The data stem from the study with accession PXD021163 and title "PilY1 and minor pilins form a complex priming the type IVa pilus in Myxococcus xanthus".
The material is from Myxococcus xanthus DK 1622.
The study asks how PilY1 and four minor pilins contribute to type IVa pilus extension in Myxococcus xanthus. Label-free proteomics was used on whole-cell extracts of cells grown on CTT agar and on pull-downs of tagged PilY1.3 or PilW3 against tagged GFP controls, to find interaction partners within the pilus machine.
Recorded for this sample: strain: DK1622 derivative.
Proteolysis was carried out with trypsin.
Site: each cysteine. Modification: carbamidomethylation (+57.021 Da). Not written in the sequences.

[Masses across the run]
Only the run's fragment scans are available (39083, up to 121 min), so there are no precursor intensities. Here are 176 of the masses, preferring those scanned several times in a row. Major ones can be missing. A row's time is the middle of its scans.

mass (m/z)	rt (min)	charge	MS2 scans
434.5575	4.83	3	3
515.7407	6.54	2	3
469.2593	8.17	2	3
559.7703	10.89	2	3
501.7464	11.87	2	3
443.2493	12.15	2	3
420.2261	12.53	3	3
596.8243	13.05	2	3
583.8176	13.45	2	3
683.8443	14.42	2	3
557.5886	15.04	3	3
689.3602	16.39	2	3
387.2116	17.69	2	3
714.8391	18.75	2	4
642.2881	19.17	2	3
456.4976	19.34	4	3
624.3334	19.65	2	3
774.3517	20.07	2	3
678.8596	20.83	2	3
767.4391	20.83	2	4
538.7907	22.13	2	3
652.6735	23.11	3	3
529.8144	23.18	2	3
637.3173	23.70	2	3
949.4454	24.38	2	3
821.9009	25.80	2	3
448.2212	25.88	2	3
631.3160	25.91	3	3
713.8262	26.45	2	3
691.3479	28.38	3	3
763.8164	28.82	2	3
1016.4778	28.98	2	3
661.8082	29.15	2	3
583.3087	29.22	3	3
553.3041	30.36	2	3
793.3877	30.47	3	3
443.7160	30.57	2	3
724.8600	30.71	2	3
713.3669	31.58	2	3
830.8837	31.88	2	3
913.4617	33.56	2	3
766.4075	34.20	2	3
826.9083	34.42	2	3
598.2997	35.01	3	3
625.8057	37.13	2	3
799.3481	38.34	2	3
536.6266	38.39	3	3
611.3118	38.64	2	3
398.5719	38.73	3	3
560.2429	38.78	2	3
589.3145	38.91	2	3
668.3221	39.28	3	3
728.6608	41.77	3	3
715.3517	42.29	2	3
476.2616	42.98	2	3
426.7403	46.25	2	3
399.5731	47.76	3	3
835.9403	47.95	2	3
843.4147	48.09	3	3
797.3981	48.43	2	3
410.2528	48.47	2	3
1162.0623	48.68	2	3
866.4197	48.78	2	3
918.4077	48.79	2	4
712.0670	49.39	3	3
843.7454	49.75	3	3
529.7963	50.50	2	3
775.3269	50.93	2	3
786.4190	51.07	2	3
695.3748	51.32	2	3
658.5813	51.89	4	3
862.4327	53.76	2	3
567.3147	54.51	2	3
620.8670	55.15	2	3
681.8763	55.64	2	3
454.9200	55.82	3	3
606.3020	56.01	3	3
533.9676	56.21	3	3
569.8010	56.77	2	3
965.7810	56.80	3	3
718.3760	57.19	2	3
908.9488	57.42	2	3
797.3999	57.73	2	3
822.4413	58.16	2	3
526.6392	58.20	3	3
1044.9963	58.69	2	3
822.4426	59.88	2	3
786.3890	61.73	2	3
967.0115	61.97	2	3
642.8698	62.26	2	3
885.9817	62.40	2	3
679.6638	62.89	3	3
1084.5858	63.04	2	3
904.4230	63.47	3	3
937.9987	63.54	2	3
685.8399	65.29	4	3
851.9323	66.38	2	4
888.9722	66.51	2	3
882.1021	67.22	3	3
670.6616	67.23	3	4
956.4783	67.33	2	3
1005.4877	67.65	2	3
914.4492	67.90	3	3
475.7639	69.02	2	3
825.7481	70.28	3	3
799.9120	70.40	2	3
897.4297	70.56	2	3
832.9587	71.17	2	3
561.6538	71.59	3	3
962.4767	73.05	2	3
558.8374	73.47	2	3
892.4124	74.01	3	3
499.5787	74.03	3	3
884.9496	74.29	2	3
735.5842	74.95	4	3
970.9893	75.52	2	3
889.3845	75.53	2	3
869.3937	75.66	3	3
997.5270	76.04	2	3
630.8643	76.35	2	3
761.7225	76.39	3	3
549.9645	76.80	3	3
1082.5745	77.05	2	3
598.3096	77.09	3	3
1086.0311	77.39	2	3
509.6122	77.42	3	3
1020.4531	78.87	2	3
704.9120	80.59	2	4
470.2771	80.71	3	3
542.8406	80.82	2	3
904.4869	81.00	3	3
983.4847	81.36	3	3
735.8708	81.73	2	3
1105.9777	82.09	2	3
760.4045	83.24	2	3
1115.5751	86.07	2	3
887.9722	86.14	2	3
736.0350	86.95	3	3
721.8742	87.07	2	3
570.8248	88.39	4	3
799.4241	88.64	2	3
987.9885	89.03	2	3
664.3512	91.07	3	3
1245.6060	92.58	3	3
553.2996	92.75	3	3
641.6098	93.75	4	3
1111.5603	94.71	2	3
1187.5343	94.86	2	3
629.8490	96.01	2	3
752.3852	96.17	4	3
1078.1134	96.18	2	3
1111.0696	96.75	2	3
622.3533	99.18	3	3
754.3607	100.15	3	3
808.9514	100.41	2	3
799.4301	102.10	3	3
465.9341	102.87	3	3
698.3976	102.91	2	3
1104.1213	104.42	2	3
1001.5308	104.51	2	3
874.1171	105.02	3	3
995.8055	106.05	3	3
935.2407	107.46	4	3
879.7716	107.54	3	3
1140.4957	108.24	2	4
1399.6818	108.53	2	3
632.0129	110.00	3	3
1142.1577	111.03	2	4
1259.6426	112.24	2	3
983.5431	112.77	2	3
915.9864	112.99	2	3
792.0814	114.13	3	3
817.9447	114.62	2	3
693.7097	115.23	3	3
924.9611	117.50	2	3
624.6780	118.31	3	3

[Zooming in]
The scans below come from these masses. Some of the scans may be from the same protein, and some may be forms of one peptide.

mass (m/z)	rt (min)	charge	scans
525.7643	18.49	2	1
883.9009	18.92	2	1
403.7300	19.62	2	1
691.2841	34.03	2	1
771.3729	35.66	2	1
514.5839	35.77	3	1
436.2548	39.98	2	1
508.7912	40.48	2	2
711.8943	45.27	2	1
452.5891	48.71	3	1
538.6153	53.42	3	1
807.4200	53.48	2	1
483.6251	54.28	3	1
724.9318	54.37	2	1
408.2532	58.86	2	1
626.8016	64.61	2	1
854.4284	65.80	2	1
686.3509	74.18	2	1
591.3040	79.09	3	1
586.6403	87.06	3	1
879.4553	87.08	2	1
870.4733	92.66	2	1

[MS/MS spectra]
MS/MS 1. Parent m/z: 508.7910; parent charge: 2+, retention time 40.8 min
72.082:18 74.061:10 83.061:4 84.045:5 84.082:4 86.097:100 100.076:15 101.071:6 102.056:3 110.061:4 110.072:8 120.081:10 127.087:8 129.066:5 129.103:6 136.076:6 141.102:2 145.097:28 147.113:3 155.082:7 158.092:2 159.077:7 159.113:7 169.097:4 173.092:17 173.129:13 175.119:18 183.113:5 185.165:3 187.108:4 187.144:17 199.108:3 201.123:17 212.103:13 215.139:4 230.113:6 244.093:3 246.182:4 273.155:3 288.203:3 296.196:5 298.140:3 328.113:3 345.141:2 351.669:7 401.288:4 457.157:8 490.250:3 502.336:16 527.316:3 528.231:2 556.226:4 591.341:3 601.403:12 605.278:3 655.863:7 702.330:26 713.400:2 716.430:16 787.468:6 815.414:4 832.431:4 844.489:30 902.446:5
ID: ATGADVTLLR
Certainty: 99%
Runners-up: none in contention
Peak annotations: 86.097 is L/I immonium, 844.489 is y8, 145.097 is a2, 175.119 is y1, 72.082 is V immonium, 187.144 is internal TL-CO, 201.123 is internal VT, 173.092 is b2, 716.430 is y6, 502.336 is y4, 212.103 is b3-H2O, 173.129 is internal VT-CO, 601.403 is y5, 74.061 is T immonium, 159.077 is internal TG, 155.082 is b2-H2O, 101.071 is internal GA-CO, 787.468 is y7, 230.113 is b3, 183.113 is internal VT-H2O, 129.066 is internal GA, 215.139 is internal TL, 401.288 is y3, 244.093 is internal GAD, 288.203 is y2, 345.141 is internal TGAD, 158.092 is y1-NH3

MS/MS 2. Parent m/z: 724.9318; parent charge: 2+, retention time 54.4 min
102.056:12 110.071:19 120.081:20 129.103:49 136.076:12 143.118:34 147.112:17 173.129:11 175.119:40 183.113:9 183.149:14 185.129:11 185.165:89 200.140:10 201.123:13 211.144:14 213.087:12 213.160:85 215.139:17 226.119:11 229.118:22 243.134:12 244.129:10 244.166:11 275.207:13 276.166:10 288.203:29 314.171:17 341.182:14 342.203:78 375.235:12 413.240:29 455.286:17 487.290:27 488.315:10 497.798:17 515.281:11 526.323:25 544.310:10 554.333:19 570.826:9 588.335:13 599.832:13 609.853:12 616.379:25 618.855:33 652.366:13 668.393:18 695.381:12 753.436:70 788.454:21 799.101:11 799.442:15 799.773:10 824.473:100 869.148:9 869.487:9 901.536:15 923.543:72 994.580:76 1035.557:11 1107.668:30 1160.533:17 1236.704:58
ID: IVELAVAHQIVTR
Certainty: 99%
Runners-up: none in contention
Peak annotations: 824.473 is y7, 185.165 is a2, 213.160 is b2, 342.203 is b3, 994.580 is y9, 923.543 is y8, 753.436 is y6, 1236.704 is y11, 175.119 is y1, 618.855 is y11++, 1107.668 is y10, 413.240 is internal VELA, 616.379 is y5, 526.323 is b5, 229.118 is internal VE, 110.071 is H immonium, 554.333 is y10++, 668.393 is y12++, 455.286 is b4, 314.171 is internal ELA, 215.139 is internal EL-CO, 497.798 is y9++, 201.123 is internal VT, 609.853 is y11-H2O++, 102.056 is E immonium, 243.134 is internal EL, 375.235 is y3, 185.129 is internal LA, 173.129 is internal VT-CO, 276.166 is y2, 488.315 is y4, 183.113 is internal VT-H2O

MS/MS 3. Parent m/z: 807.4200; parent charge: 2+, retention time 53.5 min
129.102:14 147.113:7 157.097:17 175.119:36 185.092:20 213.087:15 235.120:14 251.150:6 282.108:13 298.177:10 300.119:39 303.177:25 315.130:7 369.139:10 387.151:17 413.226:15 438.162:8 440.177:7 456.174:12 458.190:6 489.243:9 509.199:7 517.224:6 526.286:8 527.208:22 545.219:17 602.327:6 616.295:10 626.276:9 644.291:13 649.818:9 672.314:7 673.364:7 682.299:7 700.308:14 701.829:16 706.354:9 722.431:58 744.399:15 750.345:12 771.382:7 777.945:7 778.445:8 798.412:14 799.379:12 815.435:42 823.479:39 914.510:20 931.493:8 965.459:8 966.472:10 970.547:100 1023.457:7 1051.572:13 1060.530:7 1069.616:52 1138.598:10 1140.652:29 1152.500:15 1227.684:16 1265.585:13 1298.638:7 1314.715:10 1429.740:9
ID: SPDSSAVFTPLVTHR
Certainty: 99%
Runners-up: none in contention
Peak annotations: 970.547 is y8, 722.431 is y6, 1069.616 is y9, 823.479 is y7, 300.119 is b3, 175.119 is y1, 1140.652 is y10, 527.208 is b6-H2O, 185.092 is b2, 545.219 is b6, 157.097 is a2, 387.151 is b4, 1227.684 is y11, 413.226 is y3, 213.087 is internal PD, 798.412 is precursor-H2O++, 644.291 is b7, 282.108 is b3-H2O, 456.174 is b5-H2O, 369.139 is b4-H2O, 1314.715 is y12, 616.295 is a7, 626.276 is b7-H2O, 1429.740 is y13, 458.190 is internal PDSSA, 517.224 is a6

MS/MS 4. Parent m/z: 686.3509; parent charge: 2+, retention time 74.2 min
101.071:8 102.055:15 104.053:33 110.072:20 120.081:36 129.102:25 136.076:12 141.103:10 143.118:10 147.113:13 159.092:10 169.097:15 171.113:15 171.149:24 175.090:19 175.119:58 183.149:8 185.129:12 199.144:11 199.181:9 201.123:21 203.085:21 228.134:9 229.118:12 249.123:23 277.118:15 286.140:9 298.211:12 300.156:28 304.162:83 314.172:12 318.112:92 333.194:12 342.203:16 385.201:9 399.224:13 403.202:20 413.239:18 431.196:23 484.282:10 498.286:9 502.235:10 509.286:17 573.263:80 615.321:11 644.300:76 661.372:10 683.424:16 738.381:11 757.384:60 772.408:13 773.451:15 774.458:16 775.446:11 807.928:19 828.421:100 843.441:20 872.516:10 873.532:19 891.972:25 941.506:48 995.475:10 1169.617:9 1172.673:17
ID: MADLLALAGPDER
Certainty: 99%
Runners-up: none in contention
Peak annotations: 828.421 is y8, 318.112 is b3, 304.162 is y2, 573.263 is y5, 644.300 is y6, 757.384 is y7, 175.119 is y1, 941.506 is y9, 104.053 is M immonium, 300.156 is internal ADL, 431.196 is b4, 201.123 is internal DL-CO, 203.085 is b2, 403.202 is a4, 175.090 is a2, 413.239 is internal ADLL, 342.203 is internal DLL, 102.055 is E immonium, 229.118 is internal DL, 185.129 is internal LA, 298.211 is internal LLA, 615.321 is b6, 1169.617 is y11

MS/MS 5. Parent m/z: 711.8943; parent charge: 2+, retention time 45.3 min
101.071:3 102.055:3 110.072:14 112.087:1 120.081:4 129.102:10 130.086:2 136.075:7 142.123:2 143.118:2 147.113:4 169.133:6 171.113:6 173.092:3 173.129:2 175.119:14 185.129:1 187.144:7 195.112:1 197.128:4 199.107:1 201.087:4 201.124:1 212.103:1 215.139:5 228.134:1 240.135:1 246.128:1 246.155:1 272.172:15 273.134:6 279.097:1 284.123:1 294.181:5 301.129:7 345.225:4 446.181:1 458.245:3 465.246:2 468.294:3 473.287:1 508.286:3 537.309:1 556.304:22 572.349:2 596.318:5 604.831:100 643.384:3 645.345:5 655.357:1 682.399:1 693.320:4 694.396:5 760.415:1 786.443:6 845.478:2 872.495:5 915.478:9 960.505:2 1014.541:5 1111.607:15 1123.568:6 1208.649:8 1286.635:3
ID: ITPPVGNVHYGLR
Certainty: 99%
Runners-up: none in contention
Peak annotations: 604.831 is y11++, 556.304 is y10++, 1111.607 is y10, 110.072 is H immonium, 175.119 is y1, 915.478 is y8, 1208.649 is y11, 301.129 is internal HY, 187.144 is a2, 136.075 is Y immonium, 273.134 is internal HY-CO, 171.113 is internal GL, 294.181 is b3-H2O, 1014.541 is y9, 596.318 is y11-NH3++, 645.345 is y5, 215.139 is b2, 197.128 is b2-H2O, 345.225 is y3, 508.286 is y4, 458.245 is y8++, 143.118 is internal GL-CO, 465.246 is internal PPVGN, 112.087 is R-NH3 immonium, 655.357 is y12++, 195.112 is internal PP, 199.107 is internal TP

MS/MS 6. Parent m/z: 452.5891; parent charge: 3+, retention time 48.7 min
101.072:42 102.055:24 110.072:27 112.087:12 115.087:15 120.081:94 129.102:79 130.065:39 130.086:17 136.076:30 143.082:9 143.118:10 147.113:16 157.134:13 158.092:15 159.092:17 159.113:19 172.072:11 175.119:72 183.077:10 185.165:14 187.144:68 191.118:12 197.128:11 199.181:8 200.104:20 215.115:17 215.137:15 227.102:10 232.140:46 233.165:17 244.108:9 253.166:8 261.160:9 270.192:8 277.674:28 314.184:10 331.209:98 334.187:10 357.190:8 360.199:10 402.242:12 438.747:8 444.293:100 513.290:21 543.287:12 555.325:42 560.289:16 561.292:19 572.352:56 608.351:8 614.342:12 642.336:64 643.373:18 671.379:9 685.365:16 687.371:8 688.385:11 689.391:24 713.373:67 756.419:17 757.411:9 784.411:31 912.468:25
ID: IRGWEAAQLVGR
Certainty: 99%
Runners-up: none in contention
Peak annotations: 444.293 is y4, 331.209 is y3, 175.119 is y1, 713.373 is b6, 642.336 is b5, 572.352 is y5, 232.140 is y2, 555.325 is y5-NH3, 101.072 is Q immonium, 784.411 is b7, 912.468 is b8, 102.055 is E immonium, 513.290 is b4, 200.104 is internal AQ, 215.115 is y2-NH3, 756.419 is a7, 159.092 is W immonium, 115.087 is internal AA-CO, 158.092 is y1-NH3, 112.087 is R-NH3 immonium, 614.342 is a5, 314.184 is y3-NH3, 143.082 is internal AA, 244.108 is internal GW, 253.166 is b2-NH3, 357.190 is b6++, 270.192 is b2

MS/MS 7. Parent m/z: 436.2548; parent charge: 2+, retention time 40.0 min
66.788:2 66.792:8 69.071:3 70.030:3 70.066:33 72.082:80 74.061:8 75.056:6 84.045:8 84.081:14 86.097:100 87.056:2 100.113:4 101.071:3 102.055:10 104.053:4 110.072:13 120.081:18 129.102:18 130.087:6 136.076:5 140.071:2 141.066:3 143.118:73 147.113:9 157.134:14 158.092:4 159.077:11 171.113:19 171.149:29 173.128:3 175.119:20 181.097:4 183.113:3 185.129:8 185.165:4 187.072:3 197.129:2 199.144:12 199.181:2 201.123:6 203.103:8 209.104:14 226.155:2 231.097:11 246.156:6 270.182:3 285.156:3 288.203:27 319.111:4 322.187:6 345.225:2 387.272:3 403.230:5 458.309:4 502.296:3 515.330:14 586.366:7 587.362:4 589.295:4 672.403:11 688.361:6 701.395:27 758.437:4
ID: LGNEVALR
Certainty: 60%
Runners-up: none in contention
Peak annotations: 86.097 is L/I immonium, 72.082 is V immonium, 143.118 is a2, 701.395 is y6, 288.203 is y2, 175.119 is y1, 171.113 is b2, 157.134 is internal AL-CO, 102.055 is E immonium, 185.129 is internal AL, 84.045 is E-H2O immonium, 158.092 is y1-NH3, 458.309 is y4, 285.156 is b3, 87.056 is N immonium

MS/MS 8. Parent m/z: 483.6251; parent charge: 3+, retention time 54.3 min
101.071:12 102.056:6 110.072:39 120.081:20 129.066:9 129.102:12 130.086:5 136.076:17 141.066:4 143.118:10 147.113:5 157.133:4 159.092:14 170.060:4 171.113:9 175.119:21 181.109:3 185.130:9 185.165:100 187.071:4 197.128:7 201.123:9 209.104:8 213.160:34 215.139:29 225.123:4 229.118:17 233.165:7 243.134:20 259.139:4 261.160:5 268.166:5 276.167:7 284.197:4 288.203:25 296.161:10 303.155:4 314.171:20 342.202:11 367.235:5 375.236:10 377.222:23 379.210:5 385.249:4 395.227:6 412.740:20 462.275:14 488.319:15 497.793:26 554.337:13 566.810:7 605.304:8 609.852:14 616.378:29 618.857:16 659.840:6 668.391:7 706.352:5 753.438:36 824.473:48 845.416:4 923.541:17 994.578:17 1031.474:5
The same neutral mass as scan 2, in a different charge state and at about the same time. Recurring here: scan 2's y6, y7, y8, y9, y9++, y10++, y11++ and y12++.
ID: IVELAVAHQIVTR
Certainty: 99%
Runners-up: none in contention
Peak annotations: 185.165 is a2, 824.473 is y7, 110.072 is H immonium, 753.438 is y6, 213.160 is b2, 215.139 is internal EL-CO, 616.378 is y5, 497.793 is y9++, 377.222 is y6++, 175.119 is y1, 314.171 is internal ELA, 243.134 is internal EL, 412.740 is y7++, 923.541 is y8, 229.118 is internal VE, 994.578 is y9, 618.857 is y11++, 488.319 is y4, 609.852 is y11-H2O++, 462.275 is y8++, 554.337 is y10++, 101.071 is Q immonium, 342.202 is b3, 143.118 is internal AV-CO, 375.236 is y3, 296.161 is internal ELA-H2O, 201.123 is internal VT, 171.113 is internal AV, 185.130 is internal LA, 209.104 is internal AH, 276.167 is y2, 668.391 is y12++, 102.056 is E immonium, 379.210 is internal HQI, 157.133 is internal LA-CO, 284.197 is internal LAV, 225.123 is internal EL-H2O, 259.139 is y2-NH3, 181.109 is internal AH-CO

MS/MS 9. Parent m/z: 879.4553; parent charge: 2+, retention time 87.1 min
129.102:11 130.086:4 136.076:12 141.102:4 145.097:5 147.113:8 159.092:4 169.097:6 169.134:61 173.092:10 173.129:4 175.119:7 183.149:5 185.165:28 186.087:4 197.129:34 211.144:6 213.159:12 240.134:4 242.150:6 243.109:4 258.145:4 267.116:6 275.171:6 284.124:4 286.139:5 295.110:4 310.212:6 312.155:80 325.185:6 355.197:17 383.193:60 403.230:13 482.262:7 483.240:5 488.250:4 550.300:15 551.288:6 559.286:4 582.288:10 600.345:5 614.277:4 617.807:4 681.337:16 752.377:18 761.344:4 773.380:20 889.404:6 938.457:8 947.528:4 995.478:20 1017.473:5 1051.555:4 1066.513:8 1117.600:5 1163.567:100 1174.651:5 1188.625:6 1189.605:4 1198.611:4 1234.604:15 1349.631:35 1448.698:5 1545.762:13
ID: VIPVDAPAGWAMFGAQK
Certainty: 99%
Runners-up: none in contention
Peak annotations: 1163.567 is y11, 312.155 is internal PVD, 169.134 is internal PV-CO, 383.193 is internal PVDA, 1349.631 is y13, 197.129 is internal PV, 185.165 is a2, 773.380 is y15++, 995.478 is y9, 752.377 is y7, 681.337 is y6, 1234.604 is y12, 550.300 is y5, 1545.762 is y15, 403.230 is y4, 213.159 is b2, 129.102 is y1-H2O, 582.288 is y11++, 147.113 is y1, 1066.513 is y10, 938.457 is y8, 211.144 is internal IP, 169.097 is internal AP, 275.171 is y2, 310.212 is b3, 1448.698 is y14, 183.149 is internal IP-CO, 286.139 is internal VDA, 258.145 is y2-NH3, 141.102 is internal AP-CO, 284.124 is internal DAP, 159.092 is W immonium, 614.277 is internal PAGWAM, 617.807 is y12++, 130.086 is y1-NH3, 240.134 is internal APA

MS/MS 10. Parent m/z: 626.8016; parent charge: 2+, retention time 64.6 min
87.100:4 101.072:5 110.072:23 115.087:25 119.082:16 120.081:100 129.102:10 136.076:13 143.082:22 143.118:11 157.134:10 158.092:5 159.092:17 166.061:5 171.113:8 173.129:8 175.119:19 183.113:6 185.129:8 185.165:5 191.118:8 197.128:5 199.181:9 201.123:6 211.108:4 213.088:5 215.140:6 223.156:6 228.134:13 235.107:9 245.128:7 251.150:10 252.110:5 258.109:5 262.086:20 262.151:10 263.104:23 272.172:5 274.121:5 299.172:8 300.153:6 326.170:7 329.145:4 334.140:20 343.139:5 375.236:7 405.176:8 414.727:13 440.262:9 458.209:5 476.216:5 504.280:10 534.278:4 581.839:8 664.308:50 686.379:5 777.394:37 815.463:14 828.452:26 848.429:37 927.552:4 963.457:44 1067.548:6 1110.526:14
ID: AAFDALCELSR
Certainty: 99%
Runners-up: none in contention
Peak annotations: 120.081 is F immonium, 664.308 is y5, 963.457 is y8, 777.394 is y6, 848.429 is y7, 115.087 is a2, 263.104 is internal FD, 143.082 is b2, 334.140 is internal AFD, 175.119 is y1, 1110.526 is y9, 504.280 is y4, 262.151 is y2, 157.134 is internal AL-CO, 235.107 is internal FD-CO, 405.176 is b4, 185.129 is internal AL, 173.129 is internal LS-CO, 245.128 is y2-NH3, 375.236 is y3, 183.113 is internal LS-H2O, 201.123 is internal LS, 458.209 is b5-H2O, 274.121 is internal LC, 476.216 is b5, 158.092 is y1-NH3

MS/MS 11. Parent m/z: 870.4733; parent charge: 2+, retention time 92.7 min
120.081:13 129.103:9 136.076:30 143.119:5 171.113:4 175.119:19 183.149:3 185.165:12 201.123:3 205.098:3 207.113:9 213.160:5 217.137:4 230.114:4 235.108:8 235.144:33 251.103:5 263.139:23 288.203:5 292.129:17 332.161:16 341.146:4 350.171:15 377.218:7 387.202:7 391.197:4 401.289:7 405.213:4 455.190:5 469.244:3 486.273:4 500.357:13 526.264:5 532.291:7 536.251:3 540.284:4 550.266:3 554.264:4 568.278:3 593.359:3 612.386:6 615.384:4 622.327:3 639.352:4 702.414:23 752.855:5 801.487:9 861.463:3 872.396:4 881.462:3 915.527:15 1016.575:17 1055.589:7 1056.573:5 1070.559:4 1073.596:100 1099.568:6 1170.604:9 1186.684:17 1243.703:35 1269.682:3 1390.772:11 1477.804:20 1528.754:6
ID: VYSFGIGTNVSDVLLR
Certainty: 99%
Runners-up: none in contention
Peak annotations: 1073.596 is y10, 1243.703 is y12, 235.144 is a2, 136.076 is Y immonium, 702.414 is y6, 263.139 is b2, 1477.804 is y14, 175.119 is y1, 292.129 is internal SFG, 1186.684 is y11, 1016.575 is y9, 332.161 is b3-H2O, 350.171 is b3, 915.527 is y8, 500.357 is y4, 120.081 is F immonium, 1390.772 is y13, 207.113 is internal SF-CO, 801.487 is y7, 235.108 is internal SF, 1055.589 is y10-H2O, 401.289 is y3, 251.103 is internal YS, 288.203 is y2, 1056.573 is y10-NH3, 143.119 is internal GI-CO, 455.190 is internal YSFG, 526.264 is a5, 405.213 is internal SFGI, 171.113 is internal GI, 615.384 is y5, 554.264 is b5, 861.463 is precursor-H2O++, 205.098 is internal FG, 536.251 is b5-H2O
Further peaks fit a co-eluting peptide: VIDGSVAADFTYEIIK (2+), giving 213.160 is b2, 1099.568 is y9, 1170.604 is y10, 1269.682 is y11, 1528.754 is y14

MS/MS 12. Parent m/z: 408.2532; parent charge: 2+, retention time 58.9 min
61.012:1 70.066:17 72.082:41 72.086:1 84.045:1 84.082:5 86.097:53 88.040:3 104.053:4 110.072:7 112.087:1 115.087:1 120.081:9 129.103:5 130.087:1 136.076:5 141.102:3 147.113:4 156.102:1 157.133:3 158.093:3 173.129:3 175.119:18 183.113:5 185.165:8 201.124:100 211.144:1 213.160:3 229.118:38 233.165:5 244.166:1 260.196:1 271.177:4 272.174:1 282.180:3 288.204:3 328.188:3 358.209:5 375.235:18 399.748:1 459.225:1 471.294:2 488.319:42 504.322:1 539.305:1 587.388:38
ID: DLVLSLR
Certainty: 99%
Runners-up: none in contention
Peak annotations: 201.124 is a2, 86.097 is L/I immonium, 488.319 is y4, 72.082 is V immonium, 587.388 is y5, 229.118 is b2, 175.119 is y1, 375.235 is y3, 185.165 is internal LV-CO, 358.209 is y3-NH3, 271.177 is y2-NH3, 213.160 is internal LV, 288.204 is y2, 88.040 is a1, 328.188 is b3, 158.093 is y1-NH3, 471.294 is y4-NH3, 112.087 is R-NH3 immonium

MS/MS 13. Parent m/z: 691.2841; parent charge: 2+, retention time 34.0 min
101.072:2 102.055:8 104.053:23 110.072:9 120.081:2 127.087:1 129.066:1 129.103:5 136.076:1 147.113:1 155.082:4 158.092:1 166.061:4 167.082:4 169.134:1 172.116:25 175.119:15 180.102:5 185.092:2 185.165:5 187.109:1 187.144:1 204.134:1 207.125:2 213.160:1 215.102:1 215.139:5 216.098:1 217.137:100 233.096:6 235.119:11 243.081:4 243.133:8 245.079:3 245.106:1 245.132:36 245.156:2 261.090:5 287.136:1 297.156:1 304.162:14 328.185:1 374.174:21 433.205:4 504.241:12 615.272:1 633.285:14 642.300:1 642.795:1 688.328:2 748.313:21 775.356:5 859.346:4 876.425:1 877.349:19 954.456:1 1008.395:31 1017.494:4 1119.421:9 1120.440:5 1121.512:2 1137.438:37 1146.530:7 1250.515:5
ID: MLEMEDEAEER
Certainty: 99%
Runners-up: none in contention
Peak annotations: 217.137 is a2, 1137.438 is y9, 245.132 is b2, 1008.395 is y8, 104.053 is M immonium, 374.174 is b3, 748.313 is y6, 877.349 is y7, 175.119 is y1, 633.285 is y5, 304.162 is y2, 504.241 is y4, 1119.421 is y9-H2O, 243.133 is internal LE, 102.055 is E immonium, 233.096 is internal EM-CO, 1250.515 is y10, 261.090 is internal EM, 215.139 is internal LE-CO, 433.205 is y3, 243.081 is internal EM-H2O, 859.346 is y7-H2O, 245.079 is internal ED, 158.092 is y1-NH3, 615.272 is y5-H2O, 287.136 is y2-NH3

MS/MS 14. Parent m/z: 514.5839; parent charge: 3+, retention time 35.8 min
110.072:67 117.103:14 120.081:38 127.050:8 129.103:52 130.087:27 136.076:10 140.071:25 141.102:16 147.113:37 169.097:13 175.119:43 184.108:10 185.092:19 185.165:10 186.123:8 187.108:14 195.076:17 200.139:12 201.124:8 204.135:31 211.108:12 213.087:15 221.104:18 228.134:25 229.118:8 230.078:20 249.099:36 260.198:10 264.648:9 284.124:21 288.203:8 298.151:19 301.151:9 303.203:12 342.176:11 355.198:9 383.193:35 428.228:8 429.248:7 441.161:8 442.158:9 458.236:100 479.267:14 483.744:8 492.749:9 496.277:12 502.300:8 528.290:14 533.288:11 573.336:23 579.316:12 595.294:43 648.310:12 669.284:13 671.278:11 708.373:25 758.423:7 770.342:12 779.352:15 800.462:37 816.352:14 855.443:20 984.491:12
ID: QTGGDVEFIHPGER
Certainty: 90%
Runners-up: none in contention
Peak annotations: 458.236 is y4, 110.072 is H immonium, 595.294 is y5, 175.119 is y1, 120.081 is F immonium, 708.373 is y6, 284.124 is internal PGE, 230.078 is internal GGD, 855.443 is y7, 298.151 is y5++, 213.087 is b2-NH3, 816.352 is b8-H2O, 669.284 is b7-H2O, 984.491 is y8, 648.310 is y12-NH3++, 492.749 is y8++, 442.158 is b5-NH3, 428.228 is y7++, 483.744 is y8-H2O++
Further peaks fit a co-eluting peptide: VQNIALVDR (2+), giving 228.134 is b2, 342.176 is b3, 502.300 is y4, 573.336 is y5, 800.462 is y7

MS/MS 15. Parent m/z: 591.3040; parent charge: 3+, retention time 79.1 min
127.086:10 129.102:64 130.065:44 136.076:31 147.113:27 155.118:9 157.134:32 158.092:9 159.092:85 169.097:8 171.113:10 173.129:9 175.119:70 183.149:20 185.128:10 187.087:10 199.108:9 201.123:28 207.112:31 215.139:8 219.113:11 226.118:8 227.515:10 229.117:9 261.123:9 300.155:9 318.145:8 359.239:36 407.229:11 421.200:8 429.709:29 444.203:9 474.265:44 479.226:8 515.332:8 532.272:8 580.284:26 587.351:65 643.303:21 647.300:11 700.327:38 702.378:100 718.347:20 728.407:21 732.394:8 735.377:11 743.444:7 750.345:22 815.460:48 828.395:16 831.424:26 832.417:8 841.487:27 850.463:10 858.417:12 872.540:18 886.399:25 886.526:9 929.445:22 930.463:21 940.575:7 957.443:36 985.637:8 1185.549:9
ID: LREEDGWALDLDALR
Certainty: 99%
Runners-up: none in contention
Peak annotations: 702.378 is y6, 159.092 is W immonium, 175.119 is y1, 587.351 is y5, 815.460 is y7, 474.265 is y4, 700.327 is b6, 359.239 is y3, 957.443 is b8, 157.134 is internal AL-CO, 201.123 is internal LD-CO, 886.399 is b7, 929.445 is a8, 643.303 is b5, 185.128 is internal AL, 127.086 is b2-NH3++, 158.092 is y1-NH3, 229.117 is internal LD, 300.155 is internal ALD, 1185.549 is b10, 479.226 is b8++

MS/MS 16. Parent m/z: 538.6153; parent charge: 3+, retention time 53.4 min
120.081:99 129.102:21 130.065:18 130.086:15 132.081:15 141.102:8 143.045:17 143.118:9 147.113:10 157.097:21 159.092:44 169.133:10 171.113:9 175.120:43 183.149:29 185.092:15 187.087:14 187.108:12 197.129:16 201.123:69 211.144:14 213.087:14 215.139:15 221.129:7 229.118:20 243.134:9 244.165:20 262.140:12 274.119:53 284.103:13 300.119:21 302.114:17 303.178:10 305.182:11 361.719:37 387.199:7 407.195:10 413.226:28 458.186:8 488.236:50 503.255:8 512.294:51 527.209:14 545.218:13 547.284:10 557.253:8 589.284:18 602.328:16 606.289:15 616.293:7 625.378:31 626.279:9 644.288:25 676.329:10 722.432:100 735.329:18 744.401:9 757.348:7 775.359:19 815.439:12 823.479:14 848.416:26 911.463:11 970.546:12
The same neutral mass as scan 3, at another charge and at about the same time. The peaks in common include that scan's b3, b6, b7, y1, y3, y6, y7 and y8.
ID: SPDSSAVFTPLVTHR
Certainty: 99%
Runners-up: none in contention
Peak annotations: 722.432 is y6, 120.081 is F immonium, 201.123 is internal VT, 512.294 is y4, 175.120 is y1, 361.719 is y6++, 625.378 is y5, 183.149 is internal PL-CO, 413.226 is y3, 644.288 is b7, 157.097 is a2, 300.119 is b3, 185.092 is b2, 527.209 is b6-H2O, 211.144 is internal PL, 823.479 is y7, 213.087 is internal PD, 545.218 is b6, 970.546 is y8, 626.279 is b7-H2O, 171.113 is internal AV, 143.118 is internal AV-CO, 458.186 is internal PDSSA, 557.253 is internal PDSSAV, 616.293 is a7
Further peaks fit a co-eluting peptide: DIIEWDTGK (2+), giving 147.113 is y1, 229.118 is b2, 305.182 is y3, 606.289 is y5, 735.329 is y6, 848.416 is y7

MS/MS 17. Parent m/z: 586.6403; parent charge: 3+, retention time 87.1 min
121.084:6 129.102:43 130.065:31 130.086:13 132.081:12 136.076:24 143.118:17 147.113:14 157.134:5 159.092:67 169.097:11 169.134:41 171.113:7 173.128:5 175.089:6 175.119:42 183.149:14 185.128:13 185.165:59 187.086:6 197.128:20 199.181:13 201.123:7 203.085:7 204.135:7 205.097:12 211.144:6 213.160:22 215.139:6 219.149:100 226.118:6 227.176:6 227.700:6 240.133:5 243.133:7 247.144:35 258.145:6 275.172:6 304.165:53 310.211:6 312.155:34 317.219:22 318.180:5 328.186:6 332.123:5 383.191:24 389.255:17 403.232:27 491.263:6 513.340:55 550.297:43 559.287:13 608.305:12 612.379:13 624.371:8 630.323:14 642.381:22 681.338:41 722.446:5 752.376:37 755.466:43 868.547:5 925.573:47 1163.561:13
Same neutral mass as scan 9, at another charge and at about the same time. Recurring here: that scan's b3, y1, y2, y4, y5, y6, y7 and y11.
ID: VIPVDAPAGWAMFGAQK
Certainty: 99%
Runners-up: none in contention
Peak annotations: 159.092 is W immonium, 185.165 is a2, 550.297 is y5, 129.102 is y1-H2O, 681.338 is y6, 752.376 is y7, 312.155 is internal PVD, 403.232 is y4, 383.191 is internal PVDA, 213.160 is b2, 147.113 is y1, 130.086 is y1-NH3, 1163.561 is y11, 258.145 is y2-NH3, 310.211 is b3, 275.172 is y2, 226.118 is internal PAG, 240.133 is internal APA

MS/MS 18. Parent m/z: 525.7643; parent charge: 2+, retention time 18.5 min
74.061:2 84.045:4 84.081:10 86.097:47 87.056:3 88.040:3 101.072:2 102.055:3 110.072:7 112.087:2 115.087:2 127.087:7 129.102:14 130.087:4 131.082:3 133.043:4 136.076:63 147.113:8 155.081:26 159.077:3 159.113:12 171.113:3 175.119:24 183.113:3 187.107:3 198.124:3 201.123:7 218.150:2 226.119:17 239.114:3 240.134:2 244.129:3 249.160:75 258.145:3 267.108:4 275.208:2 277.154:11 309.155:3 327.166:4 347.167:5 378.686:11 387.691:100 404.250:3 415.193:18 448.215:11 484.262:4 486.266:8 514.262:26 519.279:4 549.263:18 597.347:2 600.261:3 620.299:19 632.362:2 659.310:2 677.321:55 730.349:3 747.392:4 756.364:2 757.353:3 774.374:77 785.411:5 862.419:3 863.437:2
ID: YIPGATTGDR
Certainty: 99%
Runners-up: none in contention
Peak annotations: 387.691 is y8++, 774.374 is y8, 249.160 is a2, 136.076 is Y immonium, 677.321 is y7, 86.097 is L/I immonium, 155.081 is internal PG, 175.119 is y1, 620.299 is y6, 549.263 is y5, 226.119 is internal PGA, 378.686 is y8-H2O++, 448.215 is y4, 277.154 is b2, 127.087 is internal PG-CO, 347.167 is y3, 327.166 is internal PGAT, 131.082 is internal TG-CO, 757.353 is y8-NH3, 159.077 is internal TG, 88.040 is D immonium, 74.061 is T immonium, 659.310 is y7-H2O, 756.364 is y8-H2O, 112.087 is R-NH3 immonium

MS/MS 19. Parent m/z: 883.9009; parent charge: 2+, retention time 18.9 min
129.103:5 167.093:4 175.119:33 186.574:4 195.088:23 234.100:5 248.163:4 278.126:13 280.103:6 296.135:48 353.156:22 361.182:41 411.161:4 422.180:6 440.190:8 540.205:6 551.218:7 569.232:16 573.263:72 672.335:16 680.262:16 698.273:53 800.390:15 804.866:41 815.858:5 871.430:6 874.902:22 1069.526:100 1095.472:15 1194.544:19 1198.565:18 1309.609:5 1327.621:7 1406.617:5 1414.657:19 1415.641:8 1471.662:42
ID: TGHGSEEPTAQVPDADR
Certainty: 99%
Runners-up: none in contention
Peak annotations: 1069.526 is y10, 573.263 is y5, 698.273 is b7, 296.135 is b3, 1471.662 is y14, 361.182 is y3, 804.866 is y15++, 175.119 is y1, 195.088 is internal GH, 353.156 is b4, 874.902 is precursor-H2O++, 1414.657 is y13, 1194.544 is b12, 1198.565 is y11, 569.232 is b6, 680.262 is b7-H2O, 672.335 is y6, 800.390 is y7, 1095.472 is b11, 278.126 is b3-H2O, 440.190 is b5, 551.218 is b6-H2O, 1327.621 is y12, 871.430 is y8, 422.180 is b5-H2O, 1309.609 is y12-H2O, 1406.617 is b14, 411.161 is internal HGSE, 167.093 is internal GH-CO

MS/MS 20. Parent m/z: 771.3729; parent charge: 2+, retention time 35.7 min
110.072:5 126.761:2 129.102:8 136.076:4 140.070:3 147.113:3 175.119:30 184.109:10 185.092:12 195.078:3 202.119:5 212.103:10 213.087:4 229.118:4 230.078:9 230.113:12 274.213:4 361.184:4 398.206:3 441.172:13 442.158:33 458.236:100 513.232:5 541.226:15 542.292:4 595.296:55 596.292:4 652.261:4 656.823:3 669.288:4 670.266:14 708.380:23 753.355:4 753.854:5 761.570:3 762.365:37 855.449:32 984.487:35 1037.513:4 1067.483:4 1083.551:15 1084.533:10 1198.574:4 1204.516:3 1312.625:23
Same neutral mass as scan 14, at another charge and at about the same time. Shared peaks include scan 14's y1, y4, y5, y6, y7 and y8.
ID: QTGGDVEFIHPGER
Certainty: 99%
Runners-up: none in contention
Peak annotations: 458.236 is y4, 595.296 is y5, 762.365 is precursor-H2O++, 984.487 is y8, 442.158 is b5-NH3, 855.449 is y7, 175.119 is y1, 708.380 is y6, 1312.625 is y12, 1083.551 is y9, 541.226 is b6-NH3, 670.266 is b7-NH3, 441.172 is b5-H2O, 230.113 is b2, 212.103 is b2-H2O, 230.078 is internal GGD, 202.119 is a2, 110.072 is H immonium, 1067.483 is b10-NH3, 229.118 is internal VE, 669.288 is b7-H2O, 213.087 is b2-NH3, 361.184 is y3, 1198.574 is y10, 656.823 is y12++

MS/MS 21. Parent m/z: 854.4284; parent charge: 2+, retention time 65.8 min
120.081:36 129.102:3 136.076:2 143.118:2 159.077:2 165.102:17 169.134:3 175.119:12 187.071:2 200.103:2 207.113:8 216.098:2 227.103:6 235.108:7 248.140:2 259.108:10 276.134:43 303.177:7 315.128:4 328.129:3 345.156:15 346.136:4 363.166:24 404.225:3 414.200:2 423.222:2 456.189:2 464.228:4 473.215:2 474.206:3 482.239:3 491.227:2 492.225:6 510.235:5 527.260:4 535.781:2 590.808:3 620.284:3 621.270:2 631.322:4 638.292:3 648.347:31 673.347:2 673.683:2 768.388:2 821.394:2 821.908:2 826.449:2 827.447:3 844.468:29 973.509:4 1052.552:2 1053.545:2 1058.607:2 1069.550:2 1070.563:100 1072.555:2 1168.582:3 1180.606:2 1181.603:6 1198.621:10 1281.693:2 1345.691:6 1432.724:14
ID: FQSFQPEPVPFTQR
Certainty: 99%
Runners-up: none in contention
Peak annotations: 1070.563 is y9, 276.134 is b2, 120.081 is F immonium, 648.347 is y5, 844.468 is y7, 363.166 is b3, 345.156 is b3-H2O, 1432.724 is y12, 175.119 is y1, 1198.621 is y10, 259.108 is b2-NH3, 207.113 is internal SF-CO, 303.177 is y2, 235.108 is internal SF, 492.225 is b4-H2O, 227.103 is internal PE, 1181.603 is y10-NH3, 1345.691 is y11, 510.235 is b4, 631.322 is y5-NH3, 973.509 is y8, 346.136 is b3-NH3, 827.447 is y7-NH3, 590.808 is y10-H2O++, 482.239 is a4, 638.292 is b5, 404.225 is y3, 620.284 is b5-H2O, 423.222 is internal PEPV, 1053.545 is y9-NH3, 673.347 is y11++, 621.270 is b5-NH3, 491.227 is internal QSFQ, 535.781 is y9++, 248.140 is a2, 1052.552 is y9-H2O, 216.098 is internal QS, 1180.606 is y10-H2O

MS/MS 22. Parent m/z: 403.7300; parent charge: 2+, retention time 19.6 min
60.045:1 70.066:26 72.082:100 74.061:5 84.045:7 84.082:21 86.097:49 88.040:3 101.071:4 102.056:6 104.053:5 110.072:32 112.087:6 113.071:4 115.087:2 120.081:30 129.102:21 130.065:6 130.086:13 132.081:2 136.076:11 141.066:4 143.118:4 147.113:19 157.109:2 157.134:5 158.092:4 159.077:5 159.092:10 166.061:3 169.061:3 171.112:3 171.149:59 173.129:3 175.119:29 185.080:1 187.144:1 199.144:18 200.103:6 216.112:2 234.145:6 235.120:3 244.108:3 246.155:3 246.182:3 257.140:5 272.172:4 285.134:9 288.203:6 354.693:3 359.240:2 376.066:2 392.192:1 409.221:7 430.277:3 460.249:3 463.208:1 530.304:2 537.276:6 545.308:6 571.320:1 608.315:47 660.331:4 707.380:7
ID: VVAQFSR
Certainty: 99%
Runners-up: none in contention
Peak annotations: 72.082 is V immonium, 171.149 is a2, 608.315 is y5, 120.081 is F immonium, 175.119 is y1, 199.144 is b2, 409.221 is y3, 707.380 is y6, 84.045 is Q-NH3 immonium, 537.276 is y4, 112.087 is R-NH3 immonium, 545.308 is b5, 200.103 is internal AQ, 101.071 is Q immonium, 143.118 is internal VA-CO, 158.092 is y1-NH3, 171.112 is internal VA, 157.109 is y1-H2O, 392.192 is y3-NH3, 60.045 is S immonium

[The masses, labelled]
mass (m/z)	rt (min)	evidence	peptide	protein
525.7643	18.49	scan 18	YIPGATTGDR	von Willebrand factor type A domain protein (Q1DE81)
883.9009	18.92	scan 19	TGHGSEEPTAQVPDADR	von Willebrand factor type A domain protein (Q1DE81)
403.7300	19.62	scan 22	VVAQFSR	von Willebrand factor type A domain protein (Q1DE81)
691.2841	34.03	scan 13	MLEMEDEAEER	Uncharacterized protein (Q1D708)
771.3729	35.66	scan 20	QTGGDVEFIHPGER	von Willebrand factor type A domain protein (Q1DE81)
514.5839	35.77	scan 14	QTGGDVEFIHPGER	von Willebrand factor type A domain protein (Q1DE81)
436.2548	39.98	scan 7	LGNEVALR (uncertain)	von Willebrand factor type A domain protein (Q1DE81), if the peptide is right
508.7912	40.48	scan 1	ATGADVTLLR	Aminotransferase, classes I and II (Q1DCF9)
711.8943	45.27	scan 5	ITPPVGNVHYGLR	von Willebrand factor type A domain protein (Q1DE81)
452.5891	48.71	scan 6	IRGWEAAQLVGR	von Willebrand factor type A domain protein (Q1DE81)
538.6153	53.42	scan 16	SPDSSAVFTPLVTHR	von Willebrand factor type A domain protein (Q1DE81)
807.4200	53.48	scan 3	SPDSSAVFTPLVTHR	von Willebrand factor type A domain protein (Q1DE81)
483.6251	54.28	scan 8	IVELAVAHQIVTR	von Willebrand factor type A domain protein (Q1DE81)
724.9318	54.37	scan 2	IVELAVAHQIVTR	von Willebrand factor type A domain protein (Q1DE81)
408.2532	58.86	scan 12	DLVLSLR	von Willebrand factor type A domain protein (Q1DE81)
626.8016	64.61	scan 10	AAFDALCELSR	Aminotransferase, classes I and II (Q1DCF9)
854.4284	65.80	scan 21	FQSFQPEPVPFTQR	von Willebrand factor type A domain protein (Q1DE81)
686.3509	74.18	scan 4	MADLLALAGPDER	Aminotransferase, classes I and II (Q1DCF9)
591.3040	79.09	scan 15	LREEDGWALDLDALR	Aminotransferase, classes I and II (Q1DCF9)
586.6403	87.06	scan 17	VIPVDAPAGWAMFGAQK	von Willebrand factor type A domain protein (Q1DE81)
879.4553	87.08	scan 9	VIPVDAPAGWAMFGAQK	von Willebrand factor type A domain protein (Q1DE81)
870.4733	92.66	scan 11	VYSFGIGTNVSDVLLR	von Willebrand factor type A domain protein (Q1DE81)

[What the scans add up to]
- Scans 1, 4, 10 and 15: 4 peptides of Aminotransferase, classes I and II (MXAN_1407, Q1DCF9). These scans cover residues 33-45, 120-144 and 170-180 of its 373 residues.
- Scans 2, 3, 5, 6, 8, 9, 11, 12, 14, 16, 17, 18, 19, 20, 21 and 22: 12 peptides of von Willebrand factor type A domain protein (MXAN_0776, Q1DE81). These scans cover residues 151-190, 234-255, 328-341, 404-419, 424-437, 442-448, 534-545, 554-566 and 590-606 of its 860 residues. Scan 7 may belong here too.